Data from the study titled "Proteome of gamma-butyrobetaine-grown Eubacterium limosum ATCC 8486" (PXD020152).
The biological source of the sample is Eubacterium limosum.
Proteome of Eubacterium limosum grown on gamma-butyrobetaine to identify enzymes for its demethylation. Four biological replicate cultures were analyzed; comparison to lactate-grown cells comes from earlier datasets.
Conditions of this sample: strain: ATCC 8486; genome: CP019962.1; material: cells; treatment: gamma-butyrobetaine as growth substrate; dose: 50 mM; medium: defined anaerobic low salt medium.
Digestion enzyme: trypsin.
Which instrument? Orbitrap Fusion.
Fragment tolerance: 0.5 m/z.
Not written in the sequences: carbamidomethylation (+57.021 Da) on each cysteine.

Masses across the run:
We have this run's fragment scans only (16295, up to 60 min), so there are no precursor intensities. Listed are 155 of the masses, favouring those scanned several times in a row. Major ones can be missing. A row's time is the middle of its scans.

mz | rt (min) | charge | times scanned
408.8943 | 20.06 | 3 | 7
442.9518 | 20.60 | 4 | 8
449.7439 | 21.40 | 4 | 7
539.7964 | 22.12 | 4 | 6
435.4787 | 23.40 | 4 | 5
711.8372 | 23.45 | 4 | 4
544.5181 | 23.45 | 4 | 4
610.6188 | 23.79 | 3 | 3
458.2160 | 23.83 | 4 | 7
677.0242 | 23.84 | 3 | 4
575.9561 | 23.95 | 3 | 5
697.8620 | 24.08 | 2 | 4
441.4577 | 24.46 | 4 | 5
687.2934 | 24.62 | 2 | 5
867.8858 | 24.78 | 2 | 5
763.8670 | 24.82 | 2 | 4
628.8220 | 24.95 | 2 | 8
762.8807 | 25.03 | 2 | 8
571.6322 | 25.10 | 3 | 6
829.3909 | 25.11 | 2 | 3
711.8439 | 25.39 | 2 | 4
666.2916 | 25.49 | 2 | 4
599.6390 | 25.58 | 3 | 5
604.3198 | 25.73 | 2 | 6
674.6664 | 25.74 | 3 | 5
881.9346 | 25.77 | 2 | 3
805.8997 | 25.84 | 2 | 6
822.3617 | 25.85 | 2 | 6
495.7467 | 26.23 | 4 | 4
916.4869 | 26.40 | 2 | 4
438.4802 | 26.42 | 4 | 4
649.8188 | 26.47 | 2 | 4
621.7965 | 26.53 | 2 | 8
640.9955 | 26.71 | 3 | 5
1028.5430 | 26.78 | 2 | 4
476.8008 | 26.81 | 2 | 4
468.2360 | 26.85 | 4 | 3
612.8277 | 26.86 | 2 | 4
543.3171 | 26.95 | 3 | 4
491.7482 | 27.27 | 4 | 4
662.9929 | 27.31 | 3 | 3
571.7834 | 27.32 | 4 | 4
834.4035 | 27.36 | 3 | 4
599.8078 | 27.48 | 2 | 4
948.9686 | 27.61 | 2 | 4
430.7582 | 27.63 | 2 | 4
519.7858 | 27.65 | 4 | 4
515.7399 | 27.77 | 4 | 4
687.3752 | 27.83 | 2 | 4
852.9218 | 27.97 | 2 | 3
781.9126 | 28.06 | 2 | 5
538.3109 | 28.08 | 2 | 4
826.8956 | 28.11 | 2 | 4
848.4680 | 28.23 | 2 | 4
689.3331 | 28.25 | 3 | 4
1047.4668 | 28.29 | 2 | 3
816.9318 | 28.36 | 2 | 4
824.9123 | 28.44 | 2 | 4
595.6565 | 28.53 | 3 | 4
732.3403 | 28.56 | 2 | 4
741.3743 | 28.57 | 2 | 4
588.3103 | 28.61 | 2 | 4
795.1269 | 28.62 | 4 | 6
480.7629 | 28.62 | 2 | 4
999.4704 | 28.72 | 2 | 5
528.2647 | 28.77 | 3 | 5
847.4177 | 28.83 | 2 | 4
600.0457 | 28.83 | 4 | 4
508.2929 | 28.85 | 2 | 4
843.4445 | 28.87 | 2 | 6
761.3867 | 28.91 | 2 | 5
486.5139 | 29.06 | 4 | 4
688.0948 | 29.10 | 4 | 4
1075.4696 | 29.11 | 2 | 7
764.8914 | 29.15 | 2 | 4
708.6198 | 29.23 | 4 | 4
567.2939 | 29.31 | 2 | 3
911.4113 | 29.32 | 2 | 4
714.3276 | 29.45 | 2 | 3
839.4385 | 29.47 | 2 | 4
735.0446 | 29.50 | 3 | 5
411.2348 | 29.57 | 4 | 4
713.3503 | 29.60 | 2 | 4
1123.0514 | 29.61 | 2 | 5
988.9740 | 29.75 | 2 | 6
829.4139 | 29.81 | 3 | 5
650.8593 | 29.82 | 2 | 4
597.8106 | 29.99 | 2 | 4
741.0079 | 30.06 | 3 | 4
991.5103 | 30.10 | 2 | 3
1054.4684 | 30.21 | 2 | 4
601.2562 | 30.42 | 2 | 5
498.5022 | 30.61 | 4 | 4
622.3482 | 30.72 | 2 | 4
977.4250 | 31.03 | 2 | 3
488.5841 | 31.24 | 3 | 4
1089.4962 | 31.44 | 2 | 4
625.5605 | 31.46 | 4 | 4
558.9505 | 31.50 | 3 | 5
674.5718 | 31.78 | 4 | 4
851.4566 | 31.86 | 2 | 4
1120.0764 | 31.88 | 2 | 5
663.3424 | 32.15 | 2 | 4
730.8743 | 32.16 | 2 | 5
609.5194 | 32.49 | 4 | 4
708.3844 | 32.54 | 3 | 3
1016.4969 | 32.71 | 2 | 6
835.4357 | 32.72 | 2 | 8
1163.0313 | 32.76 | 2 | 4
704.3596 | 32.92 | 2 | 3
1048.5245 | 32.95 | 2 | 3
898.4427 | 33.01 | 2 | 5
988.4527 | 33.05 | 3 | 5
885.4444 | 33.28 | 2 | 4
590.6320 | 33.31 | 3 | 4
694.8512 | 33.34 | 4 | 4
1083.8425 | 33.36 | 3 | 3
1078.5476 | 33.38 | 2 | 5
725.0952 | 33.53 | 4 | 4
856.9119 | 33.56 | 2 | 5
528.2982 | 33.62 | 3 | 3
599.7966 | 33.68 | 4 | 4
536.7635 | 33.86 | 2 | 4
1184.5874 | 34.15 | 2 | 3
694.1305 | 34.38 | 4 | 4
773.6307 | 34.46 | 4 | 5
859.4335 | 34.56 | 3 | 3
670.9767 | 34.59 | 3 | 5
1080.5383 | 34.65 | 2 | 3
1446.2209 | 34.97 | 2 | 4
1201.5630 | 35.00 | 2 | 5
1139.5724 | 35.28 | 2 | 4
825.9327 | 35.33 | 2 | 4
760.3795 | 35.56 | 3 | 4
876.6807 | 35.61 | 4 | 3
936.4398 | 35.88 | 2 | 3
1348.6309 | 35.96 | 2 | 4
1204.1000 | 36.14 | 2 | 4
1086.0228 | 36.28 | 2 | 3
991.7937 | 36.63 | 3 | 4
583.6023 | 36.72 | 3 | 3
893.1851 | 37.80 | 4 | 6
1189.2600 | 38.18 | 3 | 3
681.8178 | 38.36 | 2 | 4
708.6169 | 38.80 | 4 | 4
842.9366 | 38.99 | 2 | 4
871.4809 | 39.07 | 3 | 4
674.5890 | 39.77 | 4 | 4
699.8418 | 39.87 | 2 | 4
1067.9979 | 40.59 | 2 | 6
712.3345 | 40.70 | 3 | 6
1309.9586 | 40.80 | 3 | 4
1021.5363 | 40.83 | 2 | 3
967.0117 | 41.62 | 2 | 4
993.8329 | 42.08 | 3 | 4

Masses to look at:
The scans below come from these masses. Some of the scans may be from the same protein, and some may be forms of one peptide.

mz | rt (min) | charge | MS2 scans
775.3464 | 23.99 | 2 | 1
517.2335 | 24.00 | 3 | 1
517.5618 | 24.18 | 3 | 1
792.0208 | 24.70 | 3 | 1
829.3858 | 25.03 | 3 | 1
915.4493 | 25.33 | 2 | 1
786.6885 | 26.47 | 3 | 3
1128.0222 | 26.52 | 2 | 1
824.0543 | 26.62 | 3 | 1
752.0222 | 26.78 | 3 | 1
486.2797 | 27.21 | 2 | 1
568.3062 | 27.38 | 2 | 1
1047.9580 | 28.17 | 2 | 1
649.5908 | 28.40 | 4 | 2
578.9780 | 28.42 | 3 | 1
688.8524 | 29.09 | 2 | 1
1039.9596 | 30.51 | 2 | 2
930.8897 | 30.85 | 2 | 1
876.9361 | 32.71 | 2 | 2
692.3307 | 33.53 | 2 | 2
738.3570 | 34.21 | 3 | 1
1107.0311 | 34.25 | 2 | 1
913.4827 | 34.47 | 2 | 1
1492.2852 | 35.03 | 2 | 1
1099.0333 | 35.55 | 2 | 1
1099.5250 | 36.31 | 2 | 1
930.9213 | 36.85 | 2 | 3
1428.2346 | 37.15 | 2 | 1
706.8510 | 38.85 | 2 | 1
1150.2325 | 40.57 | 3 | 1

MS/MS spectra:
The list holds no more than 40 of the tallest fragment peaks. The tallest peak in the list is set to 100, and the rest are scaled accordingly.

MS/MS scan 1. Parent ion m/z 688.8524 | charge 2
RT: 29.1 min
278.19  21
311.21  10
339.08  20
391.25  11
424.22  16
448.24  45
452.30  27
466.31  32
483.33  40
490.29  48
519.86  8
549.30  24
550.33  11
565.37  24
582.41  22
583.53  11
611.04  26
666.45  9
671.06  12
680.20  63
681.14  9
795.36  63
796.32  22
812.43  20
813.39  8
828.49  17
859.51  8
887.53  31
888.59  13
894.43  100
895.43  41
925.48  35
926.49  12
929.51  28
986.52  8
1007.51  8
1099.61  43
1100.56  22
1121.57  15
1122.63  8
Explained peaks: 278.19: y2 +MK, 490.29: y4 +PD, 812.43: y7 +QGH, 925.48: y8 +L, 519.86: y9²⁺ +I, 339.08: b4, 452.30: b5 +I, 565.37: b6 +L, 887.53: b9 +QGH, 1099.61: b11 +PD, 795.36: y7-NH3, 311.21: a4, 424.22: a5, 859.51: a9, 680.20: p-H2O²⁺, 796.32: y7-NH3 13C, 813.39: y7 13C, 888.59: b9 13C, 926.49: y8 13C, 1100.56: b11 13C
Call: [-17.0265]-QVGAILQGHPDMK
Posterior probability: 0.90
Alternatives: GVVNIVDMTGSER (0.05)
The fragments do not clearly separate these candidates.
Protein: Transketolase (B2M23_06030, A0AAC9W1Y0)

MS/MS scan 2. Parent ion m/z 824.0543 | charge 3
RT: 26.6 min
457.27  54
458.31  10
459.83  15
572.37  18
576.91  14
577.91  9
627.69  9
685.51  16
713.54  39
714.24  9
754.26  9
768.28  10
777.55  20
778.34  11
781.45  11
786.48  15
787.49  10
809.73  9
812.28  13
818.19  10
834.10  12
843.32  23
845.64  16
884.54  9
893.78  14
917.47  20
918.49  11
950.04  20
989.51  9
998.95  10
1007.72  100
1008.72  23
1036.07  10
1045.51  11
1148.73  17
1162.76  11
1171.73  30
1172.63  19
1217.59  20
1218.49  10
Explained peaks: 457.27: y4, 572.37: y5 +D, 685.51: y6 +L, 786.48: y7 +T, 917.47: y8 +M, 1045.51: y9 +Q, 1217.59: y11 +GD, 845.64: y15²⁺, 1171.73: y21²⁺, 781.45: b7, 989.51: b9 +HA, 576.91: b10²⁺ +Y, 713.54: b13²⁺ +TGD, 777.55: b14²⁺ +Q, 893.78: b16²⁺ +MT, 950.04: b17²⁺ +L, 1007.72: b18²⁺ +D, 1036.07: b19²⁺ +G, 1148.73: b21²⁺ +PQ, 834.10: b15-H2O²⁺, 884.54: b16-H2O²⁺, 818.19: p-H2O³⁺, 458.31: y4 13C, 787.49: y7 13C, 1218.49: y11 13C
Call: KGYMTTVHAYTGDQMTLDGPQR
Posterior probability: 0.99
Alternatives: n/a
Protein: Glyceraldehyde-3-phosphate dehydrogenase (gap, A0AAC9QQJ1)

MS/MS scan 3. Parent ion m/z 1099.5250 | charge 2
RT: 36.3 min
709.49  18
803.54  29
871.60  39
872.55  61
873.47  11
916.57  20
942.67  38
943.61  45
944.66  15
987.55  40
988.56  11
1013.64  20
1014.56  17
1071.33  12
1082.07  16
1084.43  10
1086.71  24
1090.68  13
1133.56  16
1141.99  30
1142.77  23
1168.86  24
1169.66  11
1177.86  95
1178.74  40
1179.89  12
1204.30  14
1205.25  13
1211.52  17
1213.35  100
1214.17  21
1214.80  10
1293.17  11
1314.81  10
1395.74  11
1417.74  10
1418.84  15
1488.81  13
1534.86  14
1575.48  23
Explained peaks: 803.54: y7, 916.57: y8 +I, 987.55: y9 +A, 1086.71: y10 +V, 1314.81: y12 +EV, 1534.86: y14 +GY, 1013.64: b9, 1211.52: b11 +VV, 1395.74: b13 +AI, 1090.68: p-H2O²⁺, 988.56: y9 13C
Call: QMFGAEGYEVVAIN[+0.9840]DLTSPR
Posterior probability: 0.80
Alternatives: n/a
Protein: Glyceraldehyde-3-phosphate dehydrogenase (gap, A0AAC9QQJ1), if the peptide is right

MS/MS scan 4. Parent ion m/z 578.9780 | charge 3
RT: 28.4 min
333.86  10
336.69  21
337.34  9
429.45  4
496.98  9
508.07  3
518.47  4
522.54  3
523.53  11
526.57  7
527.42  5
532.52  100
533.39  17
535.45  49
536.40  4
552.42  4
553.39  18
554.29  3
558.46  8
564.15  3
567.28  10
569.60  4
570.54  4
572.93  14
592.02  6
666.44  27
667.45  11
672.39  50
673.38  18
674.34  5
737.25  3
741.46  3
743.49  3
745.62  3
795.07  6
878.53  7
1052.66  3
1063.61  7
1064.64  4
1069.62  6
Explained peaks: 672.39: y6, 336.69: y6²⁺, 743.49: y7 +A, 429.45: y8²⁺ +N, 1069.62: y10 +PD, 535.45: y10²⁺, 592.02: y11²⁺ +L, 741.46: y13²⁺ +WI, 553.39: b4, 666.44: b5 +L, 333.86: b5²⁺, 878.53: b7 +PD, 496.98: b8²⁺ +N, 1063.61: b9 +A, 532.52: b9²⁺, 795.07: b14²⁺, 523.53: b9-H2O²⁺, 554.29: b4 13C, 667.45: b5 13C, 673.38: y6 13C, 1064.64: b9 13C
Call: RPWILPDNAPAEEVK
Posterior probability: 0.99
Alternatives: n/a
Protein: (4Fe-4S)-binding protein (B2M23_06855, A0AAC9W2Q6)

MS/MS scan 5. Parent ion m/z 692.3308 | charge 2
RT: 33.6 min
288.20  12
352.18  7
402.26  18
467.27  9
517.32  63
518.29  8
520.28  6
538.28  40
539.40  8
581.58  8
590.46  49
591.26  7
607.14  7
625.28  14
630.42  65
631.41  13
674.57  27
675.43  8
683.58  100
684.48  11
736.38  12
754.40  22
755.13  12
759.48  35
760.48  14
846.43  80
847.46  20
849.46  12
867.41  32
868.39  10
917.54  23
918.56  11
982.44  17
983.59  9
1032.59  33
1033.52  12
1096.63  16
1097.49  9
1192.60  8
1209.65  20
Explained peaks: 288.20: y2 +LR, 402.26: y3 +N, 517.32: y4 +D, 630.42: y5 +L, 759.48: y6 +E, 846.43: y7 +S, 917.54: y8 +A, 1032.59: y9 +D, 590.46: y10²⁺ +F, 352.18: b3 +GFF, 467.27: b4 +D, 538.28: b5 +A, 625.28: b6 +S, 754.40: b7 +E, 867.41: b8 +L, 982.44: b9 +D, 1096.63: b10 +N, 1209.65: b11 +L, 581.58: y10-H2O²⁺, 520.28: b5-H2O, 736.38: b7-H2O, 849.46: b8-H2O, 1192.60: b11-NH3, 683.58: p-H2O²⁺, 518.29: y4 13C, 539.40: b5 13C, 631.41: y5 13C, 760.48: y6 13C, 847.46: y7 13C, 868.39: b8 13C, 918.56: y8 13C, 983.59: b9 13C, 1033.52: y9 13C, 1097.49: b10 13C
Call: GFFDASELDNLR
Posterior probability: 0.99
Alternatives: n/a
Protein: Transketolase (B2M23_06030, A0AAC9W1Y0)

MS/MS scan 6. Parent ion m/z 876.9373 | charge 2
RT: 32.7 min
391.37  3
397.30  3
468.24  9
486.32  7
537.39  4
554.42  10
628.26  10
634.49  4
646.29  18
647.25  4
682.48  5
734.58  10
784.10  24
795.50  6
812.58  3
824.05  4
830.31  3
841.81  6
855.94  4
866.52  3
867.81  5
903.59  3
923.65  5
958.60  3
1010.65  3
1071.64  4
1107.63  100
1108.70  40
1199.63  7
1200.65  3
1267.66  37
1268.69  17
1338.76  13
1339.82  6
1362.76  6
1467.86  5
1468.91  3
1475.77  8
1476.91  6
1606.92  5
Explained peaks: 391.37: y3 +IMK, 554.42: y4 +Y, 682.48: y5 +Q, 795.50: y6 +L, 866.52: y7 +A, 923.65: y8 +G, 1010.65: y9 +S, 1107.63: y10 +P, 1267.66: y11 +C, 634.49: y11²⁺, 1338.76: y12 +A, 1467.86: y13 +E, 734.58: y13²⁺, 784.10: y14²⁺ +V, 486.32: b5, 646.29: b6 +C, 830.31: b8 +PS, 958.60: b10 +GA, 1071.64: b11 +L, 1199.63: b12 +Q, 1362.76: b13 +Y, 1475.77: b14 +I, 1606.92: b15 +M, 537.39: y4-NH3, 397.30: b4-H2O, 468.24: b5-H2O, 628.26: b6-H2O, 812.58: b8-H2O, 647.25: b6 13C, 1108.70: y10 13C, 1200.65: b12 13C, 1268.69: y11 13C, 1339.82: y12 13C, 1468.91: y13 13C, 1476.91: b14 13C
Call: SVVEACPSGALQYIMK
Posterior probability: 0.99
Alternatives: n/a
Protein: (4Fe-4S)-binding protein (B2M23_06855, A0AAC9W2Q6)

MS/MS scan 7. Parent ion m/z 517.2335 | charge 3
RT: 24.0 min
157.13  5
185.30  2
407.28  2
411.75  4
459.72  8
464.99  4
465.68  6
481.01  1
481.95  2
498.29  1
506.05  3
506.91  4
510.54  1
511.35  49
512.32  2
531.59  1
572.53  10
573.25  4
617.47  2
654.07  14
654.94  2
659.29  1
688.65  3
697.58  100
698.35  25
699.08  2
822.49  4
Explained peaks: 506.91: y9²⁺, 572.53: y10²⁺ +M, 654.07: y11²⁺ +Y, 697.58: y12²⁺ +S, 157.13: b2 +GV, 511.35: p-H2O³⁺
Call: GVSYMENNAGWHGK
Posterior probability: 0.90
Alternatives: n/a
Protein: Transketolase (B2M23_06030, A0AAC9W1Y0)

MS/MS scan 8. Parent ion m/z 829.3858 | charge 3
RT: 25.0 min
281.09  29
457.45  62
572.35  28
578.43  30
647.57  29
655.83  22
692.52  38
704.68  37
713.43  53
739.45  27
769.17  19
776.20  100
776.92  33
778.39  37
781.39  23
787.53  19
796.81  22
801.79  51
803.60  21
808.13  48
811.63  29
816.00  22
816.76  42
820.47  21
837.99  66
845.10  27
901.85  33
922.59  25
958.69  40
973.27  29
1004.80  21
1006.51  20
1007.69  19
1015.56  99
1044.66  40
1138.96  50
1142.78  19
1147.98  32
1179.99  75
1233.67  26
Compared with scan 2, the neutral mass is about 15.99 Da heavier. The peaks in common include that scan's b7, y4 and y5. Moved by the same mass, divided by the ion's charge: scan 2's b16²⁺ to 901.85, b18²⁺ to 1015.56, y11 to 1233.67, y21²⁺ to 1179.99.
Explained peaks: 457.45: y4, 572.35: y5 +D, 1233.67: y11, 1179.99: y21²⁺, 781.39: b7, 655.83: b12²⁺, 901.85: b16²⁺, 1015.56: b18²⁺ +LD, 1006.51: b18-H2O²⁺, 713.43: b13²⁺ or y19³⁺
Call: KGYMTTVHAYTGDQM[+15.9949]TLDGPQR
Posterior probability: 0.90
Alternatives: n/a
Protein: Glyceraldehyde-3-phosphate dehydrogenase (gap, A0AAC9QQJ1)

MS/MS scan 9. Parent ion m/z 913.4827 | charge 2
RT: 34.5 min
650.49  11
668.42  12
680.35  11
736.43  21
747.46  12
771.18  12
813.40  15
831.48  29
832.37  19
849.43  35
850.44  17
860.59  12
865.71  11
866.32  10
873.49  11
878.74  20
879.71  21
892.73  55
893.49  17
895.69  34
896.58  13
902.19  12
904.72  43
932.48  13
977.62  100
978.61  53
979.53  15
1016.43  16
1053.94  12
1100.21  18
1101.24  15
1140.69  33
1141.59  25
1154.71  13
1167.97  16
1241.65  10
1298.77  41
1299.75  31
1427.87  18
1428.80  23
Explained peaks: 680.35: y6, 977.62: y9 +PSI, 1140.69: y10 +Y, 1241.65: y11 +T, 1298.77: y12 +G, 1427.87: y13 +E, 771.18: y14²⁺ +I, 849.43: b8, 668.42: b7-H2O, 831.48: b8-H2O, 904.72: p-H2O²⁺, 832.37: b8-H2O 13C, 850.44: b8 13C, 978.61: y9 13C, 1141.59: y10 13C, 1299.75: y12 13C
Call: EGVIEGTYPSIFTVSVK
Posterior probability: 0.90
Alternatives: n/a
Protein: ABC transporter permease (B2M23_00925, A0AAC9W1P0)

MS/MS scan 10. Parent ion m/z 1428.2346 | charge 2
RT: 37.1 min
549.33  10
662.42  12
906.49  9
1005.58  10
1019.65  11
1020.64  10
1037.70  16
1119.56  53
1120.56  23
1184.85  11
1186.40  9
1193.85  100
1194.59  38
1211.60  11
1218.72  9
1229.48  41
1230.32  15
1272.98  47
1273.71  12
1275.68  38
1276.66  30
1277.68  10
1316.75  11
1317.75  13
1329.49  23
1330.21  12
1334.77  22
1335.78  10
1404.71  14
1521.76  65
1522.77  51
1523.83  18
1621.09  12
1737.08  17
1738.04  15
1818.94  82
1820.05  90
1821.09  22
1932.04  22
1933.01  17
Explained peaks: 549.33: y5, 662.42: y6 +L, 1005.58: y9 +EDV, 1119.56: y10 +N, 1275.68: y12 +GV, 1521.76: y14 +VF, 1818.94: y17 +PTV, 1932.04: y18 +L, 1193.85: y23²⁺, 1229.48: y24²⁺ +A, 1272.98: y25²⁺ +S, 1329.49: y26²⁺ +I, 1037.70: b11, 1334.77: b14 +PTV, 1737.08: b18, 1404.71: y13-H2O, 1184.85: y23-H2O²⁺, 906.49: b10-H2O, 1019.65: b11-H2O, 1316.75: b14-H2O, 1317.75: b14-NH3, 1218.72: b13-NH3 or y11, 1120.56: y10 13C, 1276.66: y12 13C, 1335.78: b14 13C, 1522.77: y14 13C, 1738.04: b18 13C, 1820.05: y17 13C, 1933.01: y18 13C
Call: VVISAPAGNDLPTVVFGVNEDVLTADDK
Posterior probability: 0.99
Alternatives: n/a
Protein: Glyceraldehyde-3-phosphate dehydrogenase (gap, A0AAC9QQJ1)

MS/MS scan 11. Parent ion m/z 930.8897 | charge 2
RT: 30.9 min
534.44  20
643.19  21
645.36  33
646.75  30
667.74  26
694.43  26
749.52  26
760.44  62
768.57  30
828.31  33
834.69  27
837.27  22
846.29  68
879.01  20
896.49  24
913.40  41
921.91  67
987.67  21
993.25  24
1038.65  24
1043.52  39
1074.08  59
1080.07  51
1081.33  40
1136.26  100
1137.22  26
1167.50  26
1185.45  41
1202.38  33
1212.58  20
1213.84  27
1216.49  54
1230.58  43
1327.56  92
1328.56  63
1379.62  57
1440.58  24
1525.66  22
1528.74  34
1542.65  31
Explained peaks: 645.36: y5, 760.44: y6 +D, 1038.65: y8 +DY, 1167.50: y9 +E, 1327.56: y10 +C, 1440.58: y11 +L, 534.44: b5, 694.43: b6 +C, 1216.49: b10, 1379.62: b11 +Y, 1542.65: b12 +Y, 1525.66: b12-NH3, 921.91: p-H2O²⁺, 1328.56: y10 13C
Call: GIYSLCEDYDYYGSR
Posterior probability: 0.99
Alternatives: n/a
Protein: Galactitol-1-phosphate 5-dehydrogenase (PTZ04_19250, A0ABT5UTW2)

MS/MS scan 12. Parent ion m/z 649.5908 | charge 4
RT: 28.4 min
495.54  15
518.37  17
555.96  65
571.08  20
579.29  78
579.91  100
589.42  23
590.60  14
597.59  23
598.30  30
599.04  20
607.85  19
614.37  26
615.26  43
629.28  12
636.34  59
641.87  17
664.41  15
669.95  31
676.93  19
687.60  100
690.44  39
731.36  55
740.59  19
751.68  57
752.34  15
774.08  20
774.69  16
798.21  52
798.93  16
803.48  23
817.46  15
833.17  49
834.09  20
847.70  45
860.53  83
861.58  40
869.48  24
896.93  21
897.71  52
Explained peaks: 518.37: y4, 589.42: y5 +A, 690.44: y6 +T, 803.48: y7 +I, 860.53: y8 +G, 687.60: b13²⁺, 751.68: b14²⁺ +Q, 833.17: b15²⁺ +Y, 555.96: b15³⁺, 896.93: b17²⁺ +AG, 669.95: b19³⁺ +IT, 731.36: b21³⁺ +AL
Call: IQGHTISHPSTITQYAGITALEEK
Posterior probability: 0.99
Alternatives: n/a
Protein: Aminotransferase (B2M23_13655, A0AAC9QV19)

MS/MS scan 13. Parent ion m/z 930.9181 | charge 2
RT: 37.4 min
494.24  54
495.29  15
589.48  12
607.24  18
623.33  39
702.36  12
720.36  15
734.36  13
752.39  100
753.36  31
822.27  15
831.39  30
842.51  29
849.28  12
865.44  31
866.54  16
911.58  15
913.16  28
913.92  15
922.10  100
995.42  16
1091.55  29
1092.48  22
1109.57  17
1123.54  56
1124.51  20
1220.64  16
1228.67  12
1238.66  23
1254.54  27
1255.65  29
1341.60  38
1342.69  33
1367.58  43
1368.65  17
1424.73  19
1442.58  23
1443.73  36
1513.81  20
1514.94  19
Explained peaks: 494.24: y4, 623.33: y5 +E, 752.39: y6 +E, 865.44: y7 +I, 1123.54: y9 +EE, 1254.54: y10 +M, 1341.60: y11 +S, 1442.58: y12 +T, 1513.81: y13 +A, 607.24: b6, 1109.57: b10, 1238.66: b11 +E, 1367.58: b12 +E, 1424.73: b13 +G, 734.36: y6-H2O, 589.48: b6-H2O, 720.36: b7-H2O, 1091.55: b10-H2O, 1220.64: b11-H2O, 922.10: p-H2O²⁺, 495.29: y4 13C, 753.36: y6 13C, 866.54: y7 13C, 1092.48: b10-H2O 13C, 1124.51: y9 13C, 1342.69: y11 13C, 1368.65: b12 13C, 1514.94: y13 13C
Call: LSFATSMEEIEEGFDR
Posterior probability: 0.99
Alternatives: n/a
Protein: Aminotransferase (B2M23_13655, A0AAC9QV19)

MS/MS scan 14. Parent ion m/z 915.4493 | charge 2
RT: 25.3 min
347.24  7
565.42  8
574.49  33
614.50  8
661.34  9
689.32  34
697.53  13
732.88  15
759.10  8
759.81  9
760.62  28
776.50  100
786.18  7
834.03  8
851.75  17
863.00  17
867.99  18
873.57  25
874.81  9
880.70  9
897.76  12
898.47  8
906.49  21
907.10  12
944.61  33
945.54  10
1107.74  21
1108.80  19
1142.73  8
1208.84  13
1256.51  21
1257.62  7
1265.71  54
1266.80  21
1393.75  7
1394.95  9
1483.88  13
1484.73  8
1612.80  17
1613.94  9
Explained peaks: 347.24: y3 +EAK, 574.49: y5 +KV, 689.32: y6 +D, 760.62: y7 +A, 873.57: y8 +L, 944.61: y9 +A, 1107.74: y10 +Y, 1208.84: y11 +T, 1265.71: y12 +G, 1393.75: y13 +Q, 697.53: y13²⁺, 732.88: y14²⁺ +A, 776.50: y15²⁺ +S, 834.03: y16²⁺ +D, 565.42: b5, 1256.51: b12, 1483.88: b14 +KV, 1612.80: b15 +E, 906.49: p-H2O²⁺, 945.54: y9 13C, 1257.62: b12 13C, 1266.80: y12 13C, 1484.73: b14 13C, 1613.94: b15 13C
Call: YDSAQGTYALADKVEAK
Posterior probability: 0.99
Alternatives: n/a
Protein: Glyceraldehyde-3-phosphate dehydrogenase (gap, A0AAC9QQJ1)

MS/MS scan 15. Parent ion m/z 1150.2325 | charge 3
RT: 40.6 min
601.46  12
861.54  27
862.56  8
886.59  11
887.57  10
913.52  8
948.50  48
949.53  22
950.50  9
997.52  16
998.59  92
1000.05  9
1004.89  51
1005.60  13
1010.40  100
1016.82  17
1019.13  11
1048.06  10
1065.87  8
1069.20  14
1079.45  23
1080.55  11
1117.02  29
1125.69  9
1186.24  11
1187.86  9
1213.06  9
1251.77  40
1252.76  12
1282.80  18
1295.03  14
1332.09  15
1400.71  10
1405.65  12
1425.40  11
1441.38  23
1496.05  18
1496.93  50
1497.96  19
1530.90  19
Explained peaks: 601.46: y5, 861.54: y7 +PY, 948.50: y8 +S, 1079.45: y9 +M, 1332.09: y24²⁺, 1405.65: y25²⁺ +F, 1496.93: y27²⁺ +IA, 886.59: b8, 1295.03: b24²⁺, 1019.13: b19-H2O²⁺, 862.56: y7 13C, 949.53: y8 13C, 1080.55: y9 13C
Call: LDNLIAFVDN[+0.9840]NNLQIDGAITDVMSPYPIDEK
Posterior probability: 0.25
Alternatives: LDNLIAFVDNNN[+0.9840]LQIDGAITDVMSPYPIDEK (0.20); LDNLIAFVDNN[+0.9840]NLQIDGAITDVMSPYPIDEK (0.20); LDN[+0.9840]LIAFVDNNNLQIDGAITDVMSPYPIDEK (0.10)
The fragments leave the site open.
Protein: Transketolase (B2M23_06030, A0AAC9W1Y0), if the peptide is right

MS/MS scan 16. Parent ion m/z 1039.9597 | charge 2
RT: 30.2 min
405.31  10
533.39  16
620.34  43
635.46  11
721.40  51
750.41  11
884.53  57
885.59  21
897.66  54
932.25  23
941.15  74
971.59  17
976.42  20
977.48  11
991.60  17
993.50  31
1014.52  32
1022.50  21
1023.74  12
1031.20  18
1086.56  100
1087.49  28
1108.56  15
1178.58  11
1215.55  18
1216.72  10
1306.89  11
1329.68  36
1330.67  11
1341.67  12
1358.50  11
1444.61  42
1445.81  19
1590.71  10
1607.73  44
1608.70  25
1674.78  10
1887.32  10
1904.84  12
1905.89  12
Explained peaks: 405.31: y3 +MVR, 533.39: y4 +Q, 620.34: y5 +S, 721.40: y6 +T, 884.53: y7 +Y, 971.59: y8 +S, 1086.56: y9 +N[+0.9840], 1215.55: y10 +E, 1329.68: y11 +N, 1444.61: y12 +D, 1607.73: y13 +Y, 897.66: y14²⁺ +W, 941.15: y15²⁺ +S, 635.46: b5, 750.41: b6 +D, 993.50: b8 +NE, 1108.56: b9 +N[+0.9840], 1358.50: b11 +SY, 1674.78: b14 +TSQ, 1904.84: b16 +MV, 1590.71: y13-NH3, 976.42: b8-NH3, 1178.58: b10-NH3, 1341.67: b11-NH3, 1031.20: p-H2O²⁺, 885.59: y7 13C, 977.48: b8-NH3 13C, 1087.49: y9 13C, 1216.72: y10 13C, 1330.67: y11 13C, 1445.81: y12 13C, 1608.70: y13 13C, 1905.89: b16 13C
Call: VVSWYDNEN[+0.9840]SYTSQMVR
Posterior probability: 0.99
Alternatives: n/a
Protein: Glyceraldehyde-3-phosphate dehydrogenase (gap, A0AAC9QQJ1)

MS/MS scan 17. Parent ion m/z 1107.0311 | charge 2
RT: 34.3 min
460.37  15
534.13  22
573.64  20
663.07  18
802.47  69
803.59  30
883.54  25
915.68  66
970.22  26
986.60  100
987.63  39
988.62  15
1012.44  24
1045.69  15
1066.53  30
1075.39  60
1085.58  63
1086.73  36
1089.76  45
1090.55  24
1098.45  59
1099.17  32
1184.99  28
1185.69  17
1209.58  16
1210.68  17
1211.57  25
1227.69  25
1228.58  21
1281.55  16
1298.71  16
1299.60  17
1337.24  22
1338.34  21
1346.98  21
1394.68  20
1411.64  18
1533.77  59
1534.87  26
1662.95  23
Explained peaks: 460.37: y4, 573.64: y5 +L, 802.47: y7 +ND, 915.68: y8 +I, 986.60: y9 +A, 1085.58: y10 +V, 1184.99: y11 +V, 1533.77: y14 +GYE, 1662.95: y15 +E, 1227.69: b11, 1298.71: b12 +A, 1411.64: b13 +I, 534.13: b5-NH3, 883.54: b8-NH3, 1012.44: b9-NH3, 1209.58: b11-H2O, 1210.68: b11-NH3, 1281.55: b12-NH3, 1394.68: b13-NH3, 1098.45: p-H2O²⁺, 803.59: y7 13C, 987.63: y9 13C, 1086.73: y10 13C, 1228.58: b11 13C, 1534.87: y14 13C
Call: QM[+15.9949]FGAEGYEVVAINDLTSPR
Posterior probability: 0.90
Alternatives: n/a
Protein: Glyceraldehyde-3-phosphate dehydrogenase (gap, A0AAC9QQJ1)

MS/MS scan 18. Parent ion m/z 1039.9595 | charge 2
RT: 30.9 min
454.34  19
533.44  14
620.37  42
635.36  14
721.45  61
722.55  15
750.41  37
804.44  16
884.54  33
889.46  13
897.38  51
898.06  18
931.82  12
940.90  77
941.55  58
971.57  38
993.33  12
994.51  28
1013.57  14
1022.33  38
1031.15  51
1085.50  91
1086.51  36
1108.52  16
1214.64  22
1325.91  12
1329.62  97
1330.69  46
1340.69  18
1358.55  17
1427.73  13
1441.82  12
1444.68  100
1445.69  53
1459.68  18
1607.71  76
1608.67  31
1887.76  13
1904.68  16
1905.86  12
The same precursor as scan 16. A modification may sit on another residue here, which would move the fragments between the two sites. Recurring here: that scan's y6, y7, y8, y11, y12, y13, y14²⁺ and y15²⁺.
Explained peaks: 533.44: y4, 620.37: y5 +S, 721.45: y6 +T, 884.54: y7 +Y, 971.57: y8 +S, 1085.50: y9 +N, 1214.64: y10 +E, 1329.62: y11 +N[+0.9840], 1444.68: y12 +D, 1607.71: y13 +Y, 804.44: y13²⁺, 897.38: y14²⁺ +W, 940.90: y15²⁺ +S, 635.36: b5, 750.41: b6 +D, 994.51: b8 +N[+0.9840]E, 1108.52: b9 +N, 1358.55: b11 +SY, 1459.68: b12 +T, 1427.73: y12-NH3, 454.34: b4-H2O, 1340.69: b11-H2O, 1887.76: b16-NH3, 1031.15: p-H2O²⁺, 722.55: y6 13C, 1086.51: y9 13C, 1330.69: y11 13C, 1445.69: y12 13C, 1608.67: y13 13C
Call: VVSWYDN[+0.9840]ENSYTSQMVR
Posterior probability: 0.80
Alternatives: VVSWYDNEN[+0.9840]SYTSQMVR (0.15)
The fragments leave the site open.
Protein: Glyceraldehyde-3-phosphate dehydrogenase (gap, A0AAC9QQJ1)

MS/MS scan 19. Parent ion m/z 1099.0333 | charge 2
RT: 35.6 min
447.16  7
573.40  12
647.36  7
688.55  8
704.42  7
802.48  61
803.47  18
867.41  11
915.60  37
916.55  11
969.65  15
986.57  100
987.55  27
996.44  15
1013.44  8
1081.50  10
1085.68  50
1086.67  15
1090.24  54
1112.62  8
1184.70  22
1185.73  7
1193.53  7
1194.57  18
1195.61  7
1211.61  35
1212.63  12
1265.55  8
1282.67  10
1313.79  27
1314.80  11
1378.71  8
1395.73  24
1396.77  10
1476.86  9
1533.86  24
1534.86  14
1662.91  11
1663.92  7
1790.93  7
Compared with scan 17, the neutral mass is about 16.00 Da lighter. Recurring here: scan 17's y5, y7, y8, y9, y10, y11, y14 and y15. Shifted by that mass: scan 17's b11 to 1211.61, b12 to 1282.67, b13 to 1395.73.
Explained peaks: 573.40: y5, 688.55: y6 +D, 802.48: y7 +N, 915.60: y8 +I, 986.57: y9 +A, 1085.68: y10 +V, 1184.70: y11 +V, 1313.79: y12 +E, 1476.86: y13 +Y, 1533.86: y14 +G, 1662.91: y15 +E, 1790.93: y17 +GA, 1013.44: b9, 1112.62: b10 +V, 1211.61: b11 +V, 1282.67: b12 +A, 1395.73: b13 +I, 447.16: b4-NH3, 647.36: b6-NH3, 704.42: b7-NH3, 867.41: b8-NH3, 996.44: b9-NH3, 1193.53: b11-H2O, 1194.57: b11-NH3, 1265.55: b12-NH3, 1378.71: b13-NH3, 969.65: y18²⁺ or y9-NH3, 1090.24: p-H2O²⁺, 803.47: y7 13C, 916.55: y8 13C, 987.55: y9 13C, 1086.67: y10 13C, 1185.73: y11 13C, 1195.61: b11-NH3 13C, 1212.63: b11 13C, 1314.80: y12 13C, 1396.77: b13 13C, 1534.86: y14 13C, 1663.92: y15 13C
Call: QMFGAEGYEVVAINDLTSPR
Posterior probability: 0.99
Alternatives: n/a
Protein: Glyceraldehyde-3-phosphate dehydrogenase (gap, A0AAC9QQJ1)

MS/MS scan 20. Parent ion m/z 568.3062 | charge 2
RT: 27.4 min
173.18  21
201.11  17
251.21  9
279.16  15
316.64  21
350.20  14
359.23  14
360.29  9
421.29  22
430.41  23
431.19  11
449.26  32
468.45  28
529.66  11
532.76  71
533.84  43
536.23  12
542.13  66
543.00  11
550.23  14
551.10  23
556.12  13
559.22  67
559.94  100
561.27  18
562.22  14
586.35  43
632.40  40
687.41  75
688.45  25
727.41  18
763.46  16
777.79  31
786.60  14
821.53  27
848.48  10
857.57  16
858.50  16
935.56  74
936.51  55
Explained peaks: 359.23: y3 +ALR, 430.41: y4 +A, 586.35: y6 +GV, 687.41: y7 +T, 786.60: y8 +V, 857.57: y9 +A, 279.16: b2 +YD, 350.20: b3 +A, 449.26: b4 +V, 550.23: b5 +T, 848.48: b9, 251.21: a2, 421.29: a4, 559.22: p-H2O²⁺
Call: YDAVTGVAALR
Posterior probability: 0.90
Alternatives: n/a
Protein: Aminotransferase (B2M23_13655, A0AAC9QV19)

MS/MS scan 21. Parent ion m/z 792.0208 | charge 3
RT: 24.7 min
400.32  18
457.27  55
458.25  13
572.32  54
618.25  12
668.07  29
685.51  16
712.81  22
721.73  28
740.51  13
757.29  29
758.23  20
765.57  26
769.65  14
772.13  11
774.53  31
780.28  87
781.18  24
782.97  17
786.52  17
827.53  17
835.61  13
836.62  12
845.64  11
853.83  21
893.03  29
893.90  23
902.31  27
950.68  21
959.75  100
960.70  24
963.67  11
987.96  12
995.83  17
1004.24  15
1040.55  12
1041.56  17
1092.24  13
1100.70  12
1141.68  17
Compared with scan 8, the neutral mass is about 112.09 Da lighter. The peaks in common include that scan's y4 and y5. Moved by the same mass, divided by the ion's charge: that scan's b16²⁺ to 845.64 (b15²⁺ here), b18²⁺ to 959.75 (b17²⁺ here).
Explained peaks: 400.32: y3 +PQR, 457.27: y4 +G, 572.32: y5 +D, 685.51: y6 +L, 786.52: y7 +T, 668.07: y12²⁺, 1004.24: y18²⁺, 1040.55: b9, 1141.68: b10 +T, 845.64: b15²⁺, 959.75: b17²⁺ +LD, 987.96: b18²⁺ +G, 1100.70: b20²⁺ +PQ, 740.51: y13-H2O²⁺, 893.03: b16-H2O²⁺, 950.68: b17-H2O²⁺, 458.25: y4 13C
Call: GYM[+15.9949]TTVHAYTGDQM[+15.9949]TLDGPQR
Posterior probability: 0.99
Alternatives: n/a
Protein: Glyceraldehyde-3-phosphate dehydrogenase (gap, A0AAC9QQJ1)

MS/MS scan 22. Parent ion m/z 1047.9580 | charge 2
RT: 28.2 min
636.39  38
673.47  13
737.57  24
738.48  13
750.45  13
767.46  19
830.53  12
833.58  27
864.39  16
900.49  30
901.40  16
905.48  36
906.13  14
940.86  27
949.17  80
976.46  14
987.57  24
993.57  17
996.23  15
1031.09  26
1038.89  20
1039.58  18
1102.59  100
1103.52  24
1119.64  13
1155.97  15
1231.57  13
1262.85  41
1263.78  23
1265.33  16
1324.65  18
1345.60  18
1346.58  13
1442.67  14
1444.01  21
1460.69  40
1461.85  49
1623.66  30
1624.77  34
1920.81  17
Relative to scan 16, the neutral mass is about 16.00 Da heavier. Shared peaks include scan 16's b6 and b8. Shifted by that mass: that scan's b16 to 1920.81, y5 to 636.39, y6 to 737.57, y7 to 900.49, y8 to 987.57.
Explained peaks: 636.39: y5, 737.57: y6 +T, 900.49: y7 +Y, 987.57: y8 +S, 1102.59: y9 +N[+0.9840], 1231.57: y10 +E, 1345.60: y11 +N, 673.47: y11²⁺, 1460.69: y12 +D, 1623.66: y13 +Y, 905.48: y14²⁺ +W, 949.17: y15²⁺ +S, 750.45: b6, 864.39: b7 +N, 993.57: b8 +E, 1920.81: b16, 976.46: b8-NH3, 1442.67: b12-NH3 or y12-H2O, 1038.89: p-H2O²⁺, 738.48: y6 13C, 901.40: y7 13C, 1103.52: y9 13C, 1346.58: y11 13C, 1624.77: y13 13C
Call: VVSWYDNEN[+0.9840]SYTSQM[+15.9949]VR
Posterior probability: 0.98
Alternatives: n/a
Protein: Glyceraldehyde-3-phosphate dehydrogenase (gap, A0AAC9QQJ1)

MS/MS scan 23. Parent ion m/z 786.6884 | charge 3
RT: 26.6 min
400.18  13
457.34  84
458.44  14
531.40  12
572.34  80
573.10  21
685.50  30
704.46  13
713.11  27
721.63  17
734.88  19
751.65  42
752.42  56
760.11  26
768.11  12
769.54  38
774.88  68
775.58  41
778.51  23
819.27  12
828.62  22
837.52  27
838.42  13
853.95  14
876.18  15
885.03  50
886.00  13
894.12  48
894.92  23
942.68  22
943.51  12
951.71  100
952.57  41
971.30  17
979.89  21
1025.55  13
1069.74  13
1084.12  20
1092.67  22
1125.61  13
Relative to scan 21, this peptide measures about 16.00 Da lighter. Recurring here: scan 21's y3, y4, y5 and y6. Shifted by that mass, divided by the ion's charge: that scan's b10 to 1125.61, b15²⁺ to 837.52, b17²⁺ to 951.71, b18²⁺ to 979.89, b20²⁺ to 1092.67.
Explained peaks: 400.18: y3 +PQR, 457.34: y4 +G, 572.34: y5 +D, 685.50: y6 +L, 531.40: y9²⁺ +QM[+15.9949]T, 1069.74: y19²⁺, 768.11: y20³⁺ +Y, 1125.61: b10, 837.52: b15²⁺, 894.12: b16²⁺ +L, 951.71: b17²⁺ +D, 979.89: b18²⁺ +G, 1092.67: b20²⁺ +PQ, 704.46: b13-H2O²⁺, 828.62: b15-H2O²⁺, 885.03: b16-H2O²⁺, 942.68: b17-H2O²⁺, 458.44: y4 13C
Call: GYMTTVHAYTGDQM[+15.9949]TLDGPQR
Posterior probability: 0.70
Alternatives: GYM[+15.9949]TTVHAYTGDQMTLDGPQR (0.20)
The fragments leave the site open.
Protein: Glyceraldehyde-3-phosphate dehydrogenase (gap, A0AAC9QQJ1)

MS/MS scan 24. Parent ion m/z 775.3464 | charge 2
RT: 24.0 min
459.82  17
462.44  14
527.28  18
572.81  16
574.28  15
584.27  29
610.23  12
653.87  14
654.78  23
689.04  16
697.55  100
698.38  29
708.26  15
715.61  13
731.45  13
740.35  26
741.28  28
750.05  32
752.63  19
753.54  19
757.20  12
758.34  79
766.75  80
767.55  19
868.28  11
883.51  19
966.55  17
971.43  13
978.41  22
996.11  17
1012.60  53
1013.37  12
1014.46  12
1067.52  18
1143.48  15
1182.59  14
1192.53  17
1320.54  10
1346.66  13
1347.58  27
Explained peaks: 527.28: y4, 584.27: y5 +G, 883.51: y8 +NNA, 1012.60: y9 +E, 1143.48: y10 +M, 653.87: y11²⁺ +Y, 697.55: y12²⁺ +S, 966.55: b9, 1346.66: b12 +GWH, 1192.53: b11-NH3, 766.75: p-H2O²⁺
Call: GVSYMENNAGWHGK
Posterior probability: 0.99
Alternatives: n/a
Protein: Transketolase (B2M23_06030, A0AAC9W1Y0)

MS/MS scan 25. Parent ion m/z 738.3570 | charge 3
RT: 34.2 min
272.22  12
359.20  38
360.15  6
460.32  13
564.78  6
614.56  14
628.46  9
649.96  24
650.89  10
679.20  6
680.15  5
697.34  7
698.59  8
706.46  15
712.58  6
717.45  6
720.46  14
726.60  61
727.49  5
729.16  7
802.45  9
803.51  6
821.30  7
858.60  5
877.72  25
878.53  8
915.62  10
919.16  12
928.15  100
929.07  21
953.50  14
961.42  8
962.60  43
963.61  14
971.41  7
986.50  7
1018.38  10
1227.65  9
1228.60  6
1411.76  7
The same neutral mass as scan 17, at another charge and at about the same time. Shared peaks include that scan's b11, b13, y4, y7, y8 and y9.
Explained peaks: 272.22: y2 +PR, 359.20: y3 +S, 460.32: y4 +T, 802.45: y7 +NDL, 915.62: y8 +I, 986.50: y9 +A, 564.78: b10²⁺, 1227.65: b11 +V, 614.56: b11²⁺, 649.96: b12²⁺ +A, 1411.76: b13 +I, 706.46: b13²⁺, 877.72: b16²⁺ +NDL, 928.15: b17²⁺ +T, 971.41: b18²⁺ +S, 858.60: y16-H2O²⁺, 697.34: b13-H2O²⁺, 919.16: b17-H2O²⁺, 962.60: b18-H2O²⁺, 360.15: y3 13C, 803.51: y7 13C, 1228.60: b11 13C
Call: QM[+15.9949]FGAEGYEVVAINDLTSPR
Posterior probability: 0.90
Alternatives: n/a
Protein: Glyceraldehyde-3-phosphate dehydrogenase (gap, A0AAC9QQJ1)

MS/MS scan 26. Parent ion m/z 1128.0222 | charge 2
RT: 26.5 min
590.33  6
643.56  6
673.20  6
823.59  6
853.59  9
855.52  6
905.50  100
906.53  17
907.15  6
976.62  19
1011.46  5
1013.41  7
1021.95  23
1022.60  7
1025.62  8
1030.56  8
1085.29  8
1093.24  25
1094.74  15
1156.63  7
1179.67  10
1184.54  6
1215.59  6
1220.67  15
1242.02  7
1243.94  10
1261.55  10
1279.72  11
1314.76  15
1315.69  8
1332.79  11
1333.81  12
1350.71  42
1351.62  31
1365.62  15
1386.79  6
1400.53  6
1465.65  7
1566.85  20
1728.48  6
Explained peaks: 590.33: y5, 905.50: y8 +PM[+15.9949]A, 976.62: y9 +A, 1465.65: y13, 1566.85: y14 +T, 1021.95: y19²⁺, 1279.72: b12, 1350.71: b13 +A, 643.56: y6-H2O, 1261.55: b12-H2O, 1332.79: b13-H2O, 1333.81: b13-NH3, 906.53: y8 13C, 1351.62: b13 13C
Call: VISAASCTTN[+0.9840]CLAPM[+15.9949]ADTLNK
Posterior probability: 0.85
Alternatives: n/a
Protein: Glyceraldehyde-3-phosphate dehydrogenase (gap, A0AAC9QQJ1)

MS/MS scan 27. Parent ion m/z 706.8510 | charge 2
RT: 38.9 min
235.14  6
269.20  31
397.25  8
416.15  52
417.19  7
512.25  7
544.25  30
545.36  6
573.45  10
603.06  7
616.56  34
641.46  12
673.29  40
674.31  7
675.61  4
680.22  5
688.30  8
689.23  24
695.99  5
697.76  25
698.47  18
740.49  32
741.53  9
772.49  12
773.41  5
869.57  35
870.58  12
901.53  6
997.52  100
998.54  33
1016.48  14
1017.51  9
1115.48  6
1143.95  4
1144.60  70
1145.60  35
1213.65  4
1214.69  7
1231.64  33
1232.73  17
Explained peaks: 269.20: y2 +SY, 416.15: y3 +F, 544.25: y5 +GA, 673.29: y6 +E, 772.49: y7 +V, 901.53: y8 +E, 1016.48: y9 +D, 1115.48: y10 +V, 397.25: b4, 512.25: b5 +D, 641.46: b6 +E, 740.49: b7 +V, 869.57: b8 +E, 997.52: b10 +GA, 1144.60: b11 +F, 1231.64: b12 +S, 1213.65: b12-H2O, 1214.69: b12-NH3, 697.76: p-H2O²⁺, 417.19: y3 13C, 545.36: y5 13C, 674.31: y6 13C, 741.53: b7 13C, 773.41: y7 13C, 870.58: b8 13C, 998.54: b10 13C, 1017.51: y9 13C, 1145.60: b11 13C, 1232.73: b12 13C
Call: IALVDEVEGAFSY
Posterior probability: 0.99
Alternatives: n/a
Protein: ABC transporter permease (B2M23_00925, A0AAC9W1P0)

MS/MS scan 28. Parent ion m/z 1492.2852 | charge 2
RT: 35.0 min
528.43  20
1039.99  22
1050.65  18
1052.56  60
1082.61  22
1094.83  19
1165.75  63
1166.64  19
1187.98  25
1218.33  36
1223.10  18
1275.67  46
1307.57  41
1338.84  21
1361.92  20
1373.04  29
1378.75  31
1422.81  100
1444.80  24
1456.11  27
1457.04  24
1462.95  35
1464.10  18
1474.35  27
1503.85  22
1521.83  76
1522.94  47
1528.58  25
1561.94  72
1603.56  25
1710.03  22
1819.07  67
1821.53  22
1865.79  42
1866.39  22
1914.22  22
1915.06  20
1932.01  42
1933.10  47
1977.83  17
Relative to scan 10, this peptide measures about 128.10 Da heavier. Recurring here: that scan's y12, y14, y17 and y18. Shifted by that mass: that scan's b11 to 1165.75 (b12 here), b14 to 1462.95 (b15 here).
Explained peaks: 1275.67: y12, 1422.81: y13 +F, 1521.83: y14 +V, 1819.07: y17 +PTV, 1932.01: y18 +L, 1378.75: y27²⁺, 1052.56: b11, 1165.75: b12 +L, 1462.95: b15 +PTV, 1561.94: b16 +V, 1361.92: b27²⁺, 1503.85: y14-H2O, 1444.80: b15-H2O, 1218.33: b24²⁺ or y11, 1166.64: b12 13C, 1464.10: b15 13C, 1522.94: y14 13C, 1933.10: y18 13C
Call: KVVISAPAGNDLPTVVFGVNEDVLTADDK
Posterior probability: 0.90
Alternatives: n/a
Protein: Glyceraldehyde-3-phosphate dehydrogenase (gap, A0AAC9QQJ1)

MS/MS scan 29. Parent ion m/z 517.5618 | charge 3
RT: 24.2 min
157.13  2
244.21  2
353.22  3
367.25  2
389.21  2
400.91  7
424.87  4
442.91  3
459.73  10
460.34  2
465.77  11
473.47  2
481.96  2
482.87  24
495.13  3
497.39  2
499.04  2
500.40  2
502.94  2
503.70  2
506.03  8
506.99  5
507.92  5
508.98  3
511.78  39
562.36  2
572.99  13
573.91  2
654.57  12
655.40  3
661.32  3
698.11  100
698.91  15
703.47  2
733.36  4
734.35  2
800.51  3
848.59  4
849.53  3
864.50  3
Explained peaks: 442.91: y8²⁺, 572.99: y10²⁺ +ME, 654.57: y11²⁺ +Y, 698.11: y12²⁺ +S, 465.77: y12³⁺, 157.13: b2 +GV, 459.73: y12-H2O³⁺, 389.21: b4-H2O, 503.70: b10-H2O²⁺, 511.78: p-H2O³⁺
Call: GVSYMENN[+0.9840]AGWHGK
Posterior probability: 0.45
Alternatives: GVSYMEN[+0.9840]NAGWHGK (0.40)
The fragments leave the site open.
Protein: Transketolase (B2M23_06030, A0AAC9W1Y0)

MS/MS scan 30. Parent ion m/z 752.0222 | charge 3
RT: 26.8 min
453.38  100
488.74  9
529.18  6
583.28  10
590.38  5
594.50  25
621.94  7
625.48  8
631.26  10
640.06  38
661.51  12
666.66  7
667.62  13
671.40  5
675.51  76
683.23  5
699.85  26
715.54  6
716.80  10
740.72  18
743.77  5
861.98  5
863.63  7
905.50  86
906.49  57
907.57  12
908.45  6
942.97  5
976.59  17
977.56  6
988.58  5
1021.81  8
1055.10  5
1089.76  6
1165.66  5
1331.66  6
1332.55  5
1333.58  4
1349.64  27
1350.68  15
Compared with scan 26, this peptide measures about 0.99 Da lighter. Recurring here: scan 26's y5, y8, y9 and y19²⁺.
Explained peaks: 590.38: y5, 661.51: y6 +A, 905.50: y8 +PM[+15.9949], 453.38: y8²⁺, 976.59: y9 +A, 488.74: y9²⁺, 1089.76: y10 +L, 625.48: y11²⁺ +C, 1021.81: y19²⁺, 529.18: b6, 1165.66: b11, 583.28: b11²⁺, 640.06: b12²⁺ +L, 1349.64: b13 +A, 675.51: b13²⁺, 671.40: b7-H2O, 1331.66: b13-H2O, 631.26: b12-H2O²⁺ or b12-NH3²⁺, 906.49: y8 13C, 977.56: y9 13C, 1332.55: b13-H2O 13C, 1350.68: b13 13C
Call: VISAASCTTNCLAPM[+15.9949]ADTLNK
Posterior probability: 0.99
Alternatives: n/a
Protein: Glyceraldehyde-3-phosphate dehydrogenase (gap, A0AAC9QQJ1)

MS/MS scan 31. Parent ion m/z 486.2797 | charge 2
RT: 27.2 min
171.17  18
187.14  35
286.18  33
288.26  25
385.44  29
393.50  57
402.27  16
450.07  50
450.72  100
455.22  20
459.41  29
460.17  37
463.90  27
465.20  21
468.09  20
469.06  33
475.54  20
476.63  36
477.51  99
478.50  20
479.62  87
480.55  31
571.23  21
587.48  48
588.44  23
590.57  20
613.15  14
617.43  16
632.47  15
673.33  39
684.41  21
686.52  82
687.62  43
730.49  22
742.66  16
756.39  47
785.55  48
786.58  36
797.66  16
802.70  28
Explained peaks: 288.26: y2 +IR, 587.48: y5 +DAI, 686.52: y6 +V, 785.55: y7 +V, 393.50: y7²⁺, 187.14: b2 +GE, 286.18: b3 +V, 571.23: b6 +VDA, 684.41: b7 +I, 477.51: p-H2O²⁺, 588.44: y5 13C, 687.62: y6 13C
Call: GEVVDAIIR
Posterior probability: 0.99
Alternatives: n/a
Protein: Aminotransferase (B2M23_13655, A0AAC9QV19)

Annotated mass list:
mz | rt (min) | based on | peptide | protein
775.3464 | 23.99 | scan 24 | GVSYMENNAGWHGK | Transketolase (A0AAC9W1Y0)
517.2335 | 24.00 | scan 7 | GVSYMENNAGWHGK | Transketolase (A0AAC9W1Y0)
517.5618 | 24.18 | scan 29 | GVSYMENN[+0.9840]AGWHGK (site uncertain) | Transketolase (A0AAC9W1Y0)
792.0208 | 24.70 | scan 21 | GYM[+15.9949]TTVHAYTGDQM[+15.9949]TLDGPQR | gap
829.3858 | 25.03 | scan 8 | KGYMTTVHAYTGDQM[+15.9949]TLDGPQR | gap
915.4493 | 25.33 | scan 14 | YDSAQGTYALADKVEAK | gap
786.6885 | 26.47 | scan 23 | GYMTTVHAYTGDQM[+15.9949]TLDGPQR (site uncertain) | gap
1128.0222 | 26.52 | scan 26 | VISAASCTTN[+0.9840]CLAPM[+15.9949]ADTLNK | gap
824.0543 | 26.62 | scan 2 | KGYMTTVHAYTGDQMTLDGPQR | gap
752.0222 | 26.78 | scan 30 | VISAASCTTNCLAPM[+15.9949]ADTLNK | gap
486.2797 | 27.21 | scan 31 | GEVVDAIIR | Aminotransferase (A0AAC9QV19)
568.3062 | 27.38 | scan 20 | YDAVTGVAALR | Aminotransferase (A0AAC9QV19)
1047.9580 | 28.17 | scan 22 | VVSWYDNEN[+0.9840]SYTSQM[+15.9949]VR | gap
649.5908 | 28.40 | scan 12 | IQGHTISHPSTITQYAGITALEEK | Aminotransferase (A0AAC9QV19)
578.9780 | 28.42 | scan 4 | RPWILPDNAPAEEVK | (4Fe-4S)-binding protein (A0AAC9W2Q6)
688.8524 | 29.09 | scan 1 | [-17.0265]-QVGAILQGHPDMK | Transketolase (A0AAC9W1Y0)
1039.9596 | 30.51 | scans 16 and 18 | VVSWYDNEN[+0.9840]SYTSQMVR | gap
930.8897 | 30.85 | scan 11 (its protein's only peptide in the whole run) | GIYSLCEDYDYYGSR | Galactitol-1-phosphate 5-dehydrogenase (A0ABT5UTW2) (rests on one peptide)
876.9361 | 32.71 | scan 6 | SVVEACPSGALQYIMK | (4Fe-4S)-binding protein (A0AAC9W2Q6)
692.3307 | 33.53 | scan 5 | GFFDASELDNLR | Transketolase (A0AAC9W1Y0)
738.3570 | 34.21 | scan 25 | QM[+15.9949]FGAEGYEVVAINDLTSPR | gap
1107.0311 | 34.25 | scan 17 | QM[+15.9949]FGAEGYEVVAINDLTSPR | gap
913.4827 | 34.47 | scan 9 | EGVIEGTYPSIFTVSVK | ABC transporter permease (A0AAC9W1P0)
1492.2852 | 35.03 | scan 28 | KVVISAPAGNDLPTVVFGVNEDVLTADDK | gap
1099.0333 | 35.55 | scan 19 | QMFGAEGYEVVAINDLTSPR | gap
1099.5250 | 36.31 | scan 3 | QMFGAEGYEVVAIN[+0.9840]DLTSPR (uncertain) | gap, if the peptide is right
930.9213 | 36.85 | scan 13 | LSFATSMEEIEEGFDR | Aminotransferase (A0AAC9QV19)
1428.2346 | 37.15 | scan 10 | VVISAPAGNDLPTVVFGVNEDVLTADDK | gap
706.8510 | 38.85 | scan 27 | IALVDEVEGAFSY | ABC transporter permease (A0AAC9W1P0)
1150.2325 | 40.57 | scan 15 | LDNLIAFVDN[+0.9840]NNLQIDGAITDVMSPYPIDEK (only a guess) | Transketolase (A0AAC9W1Y0), if the peptide is right

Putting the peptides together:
- Scans 1, 5, 7, 24 and 29: 3 peptides of Transketolase (B2M23_06030, A0AAC9W1Y0). These scans cover residues 79-103 and 240-253 of its 269 residues. Scan 15 may belong here too.
- Scans 2, 8, 10, 14, 16, 17, 18, 19, 21, 22, 23, 25, 26, 28 and 30: 8 peptides of Glyceraldehyde-3-phosphate dehydrogenase (gap, A0AAC9QQJ1). These scans cover residues 20-39, 47-63, 118-167, 173-194 and 312-328 of its 337 residues. Scan 3 may belong here too.
- Scans 4 and 6: 2 peptides of (4Fe-4S)-binding protein (B2M23_06855, A0AAC9W2Q6). These scans cover residues 47-77 of its 78 residues.
- Scans 9 and 27: 2 peptides of ABC transporter permease (B2M23_00925, A0AAC9W1P0). These scans cover residues 39-55 and 78-90 of its 90 residues.
- Scans 12, 13, 20 and 31: 4 peptides of Aminotransferase (B2M23_13655, A0AAC9QV19). These scans cover residues 65-75, 264-296 and 373-388 of its 399 residues.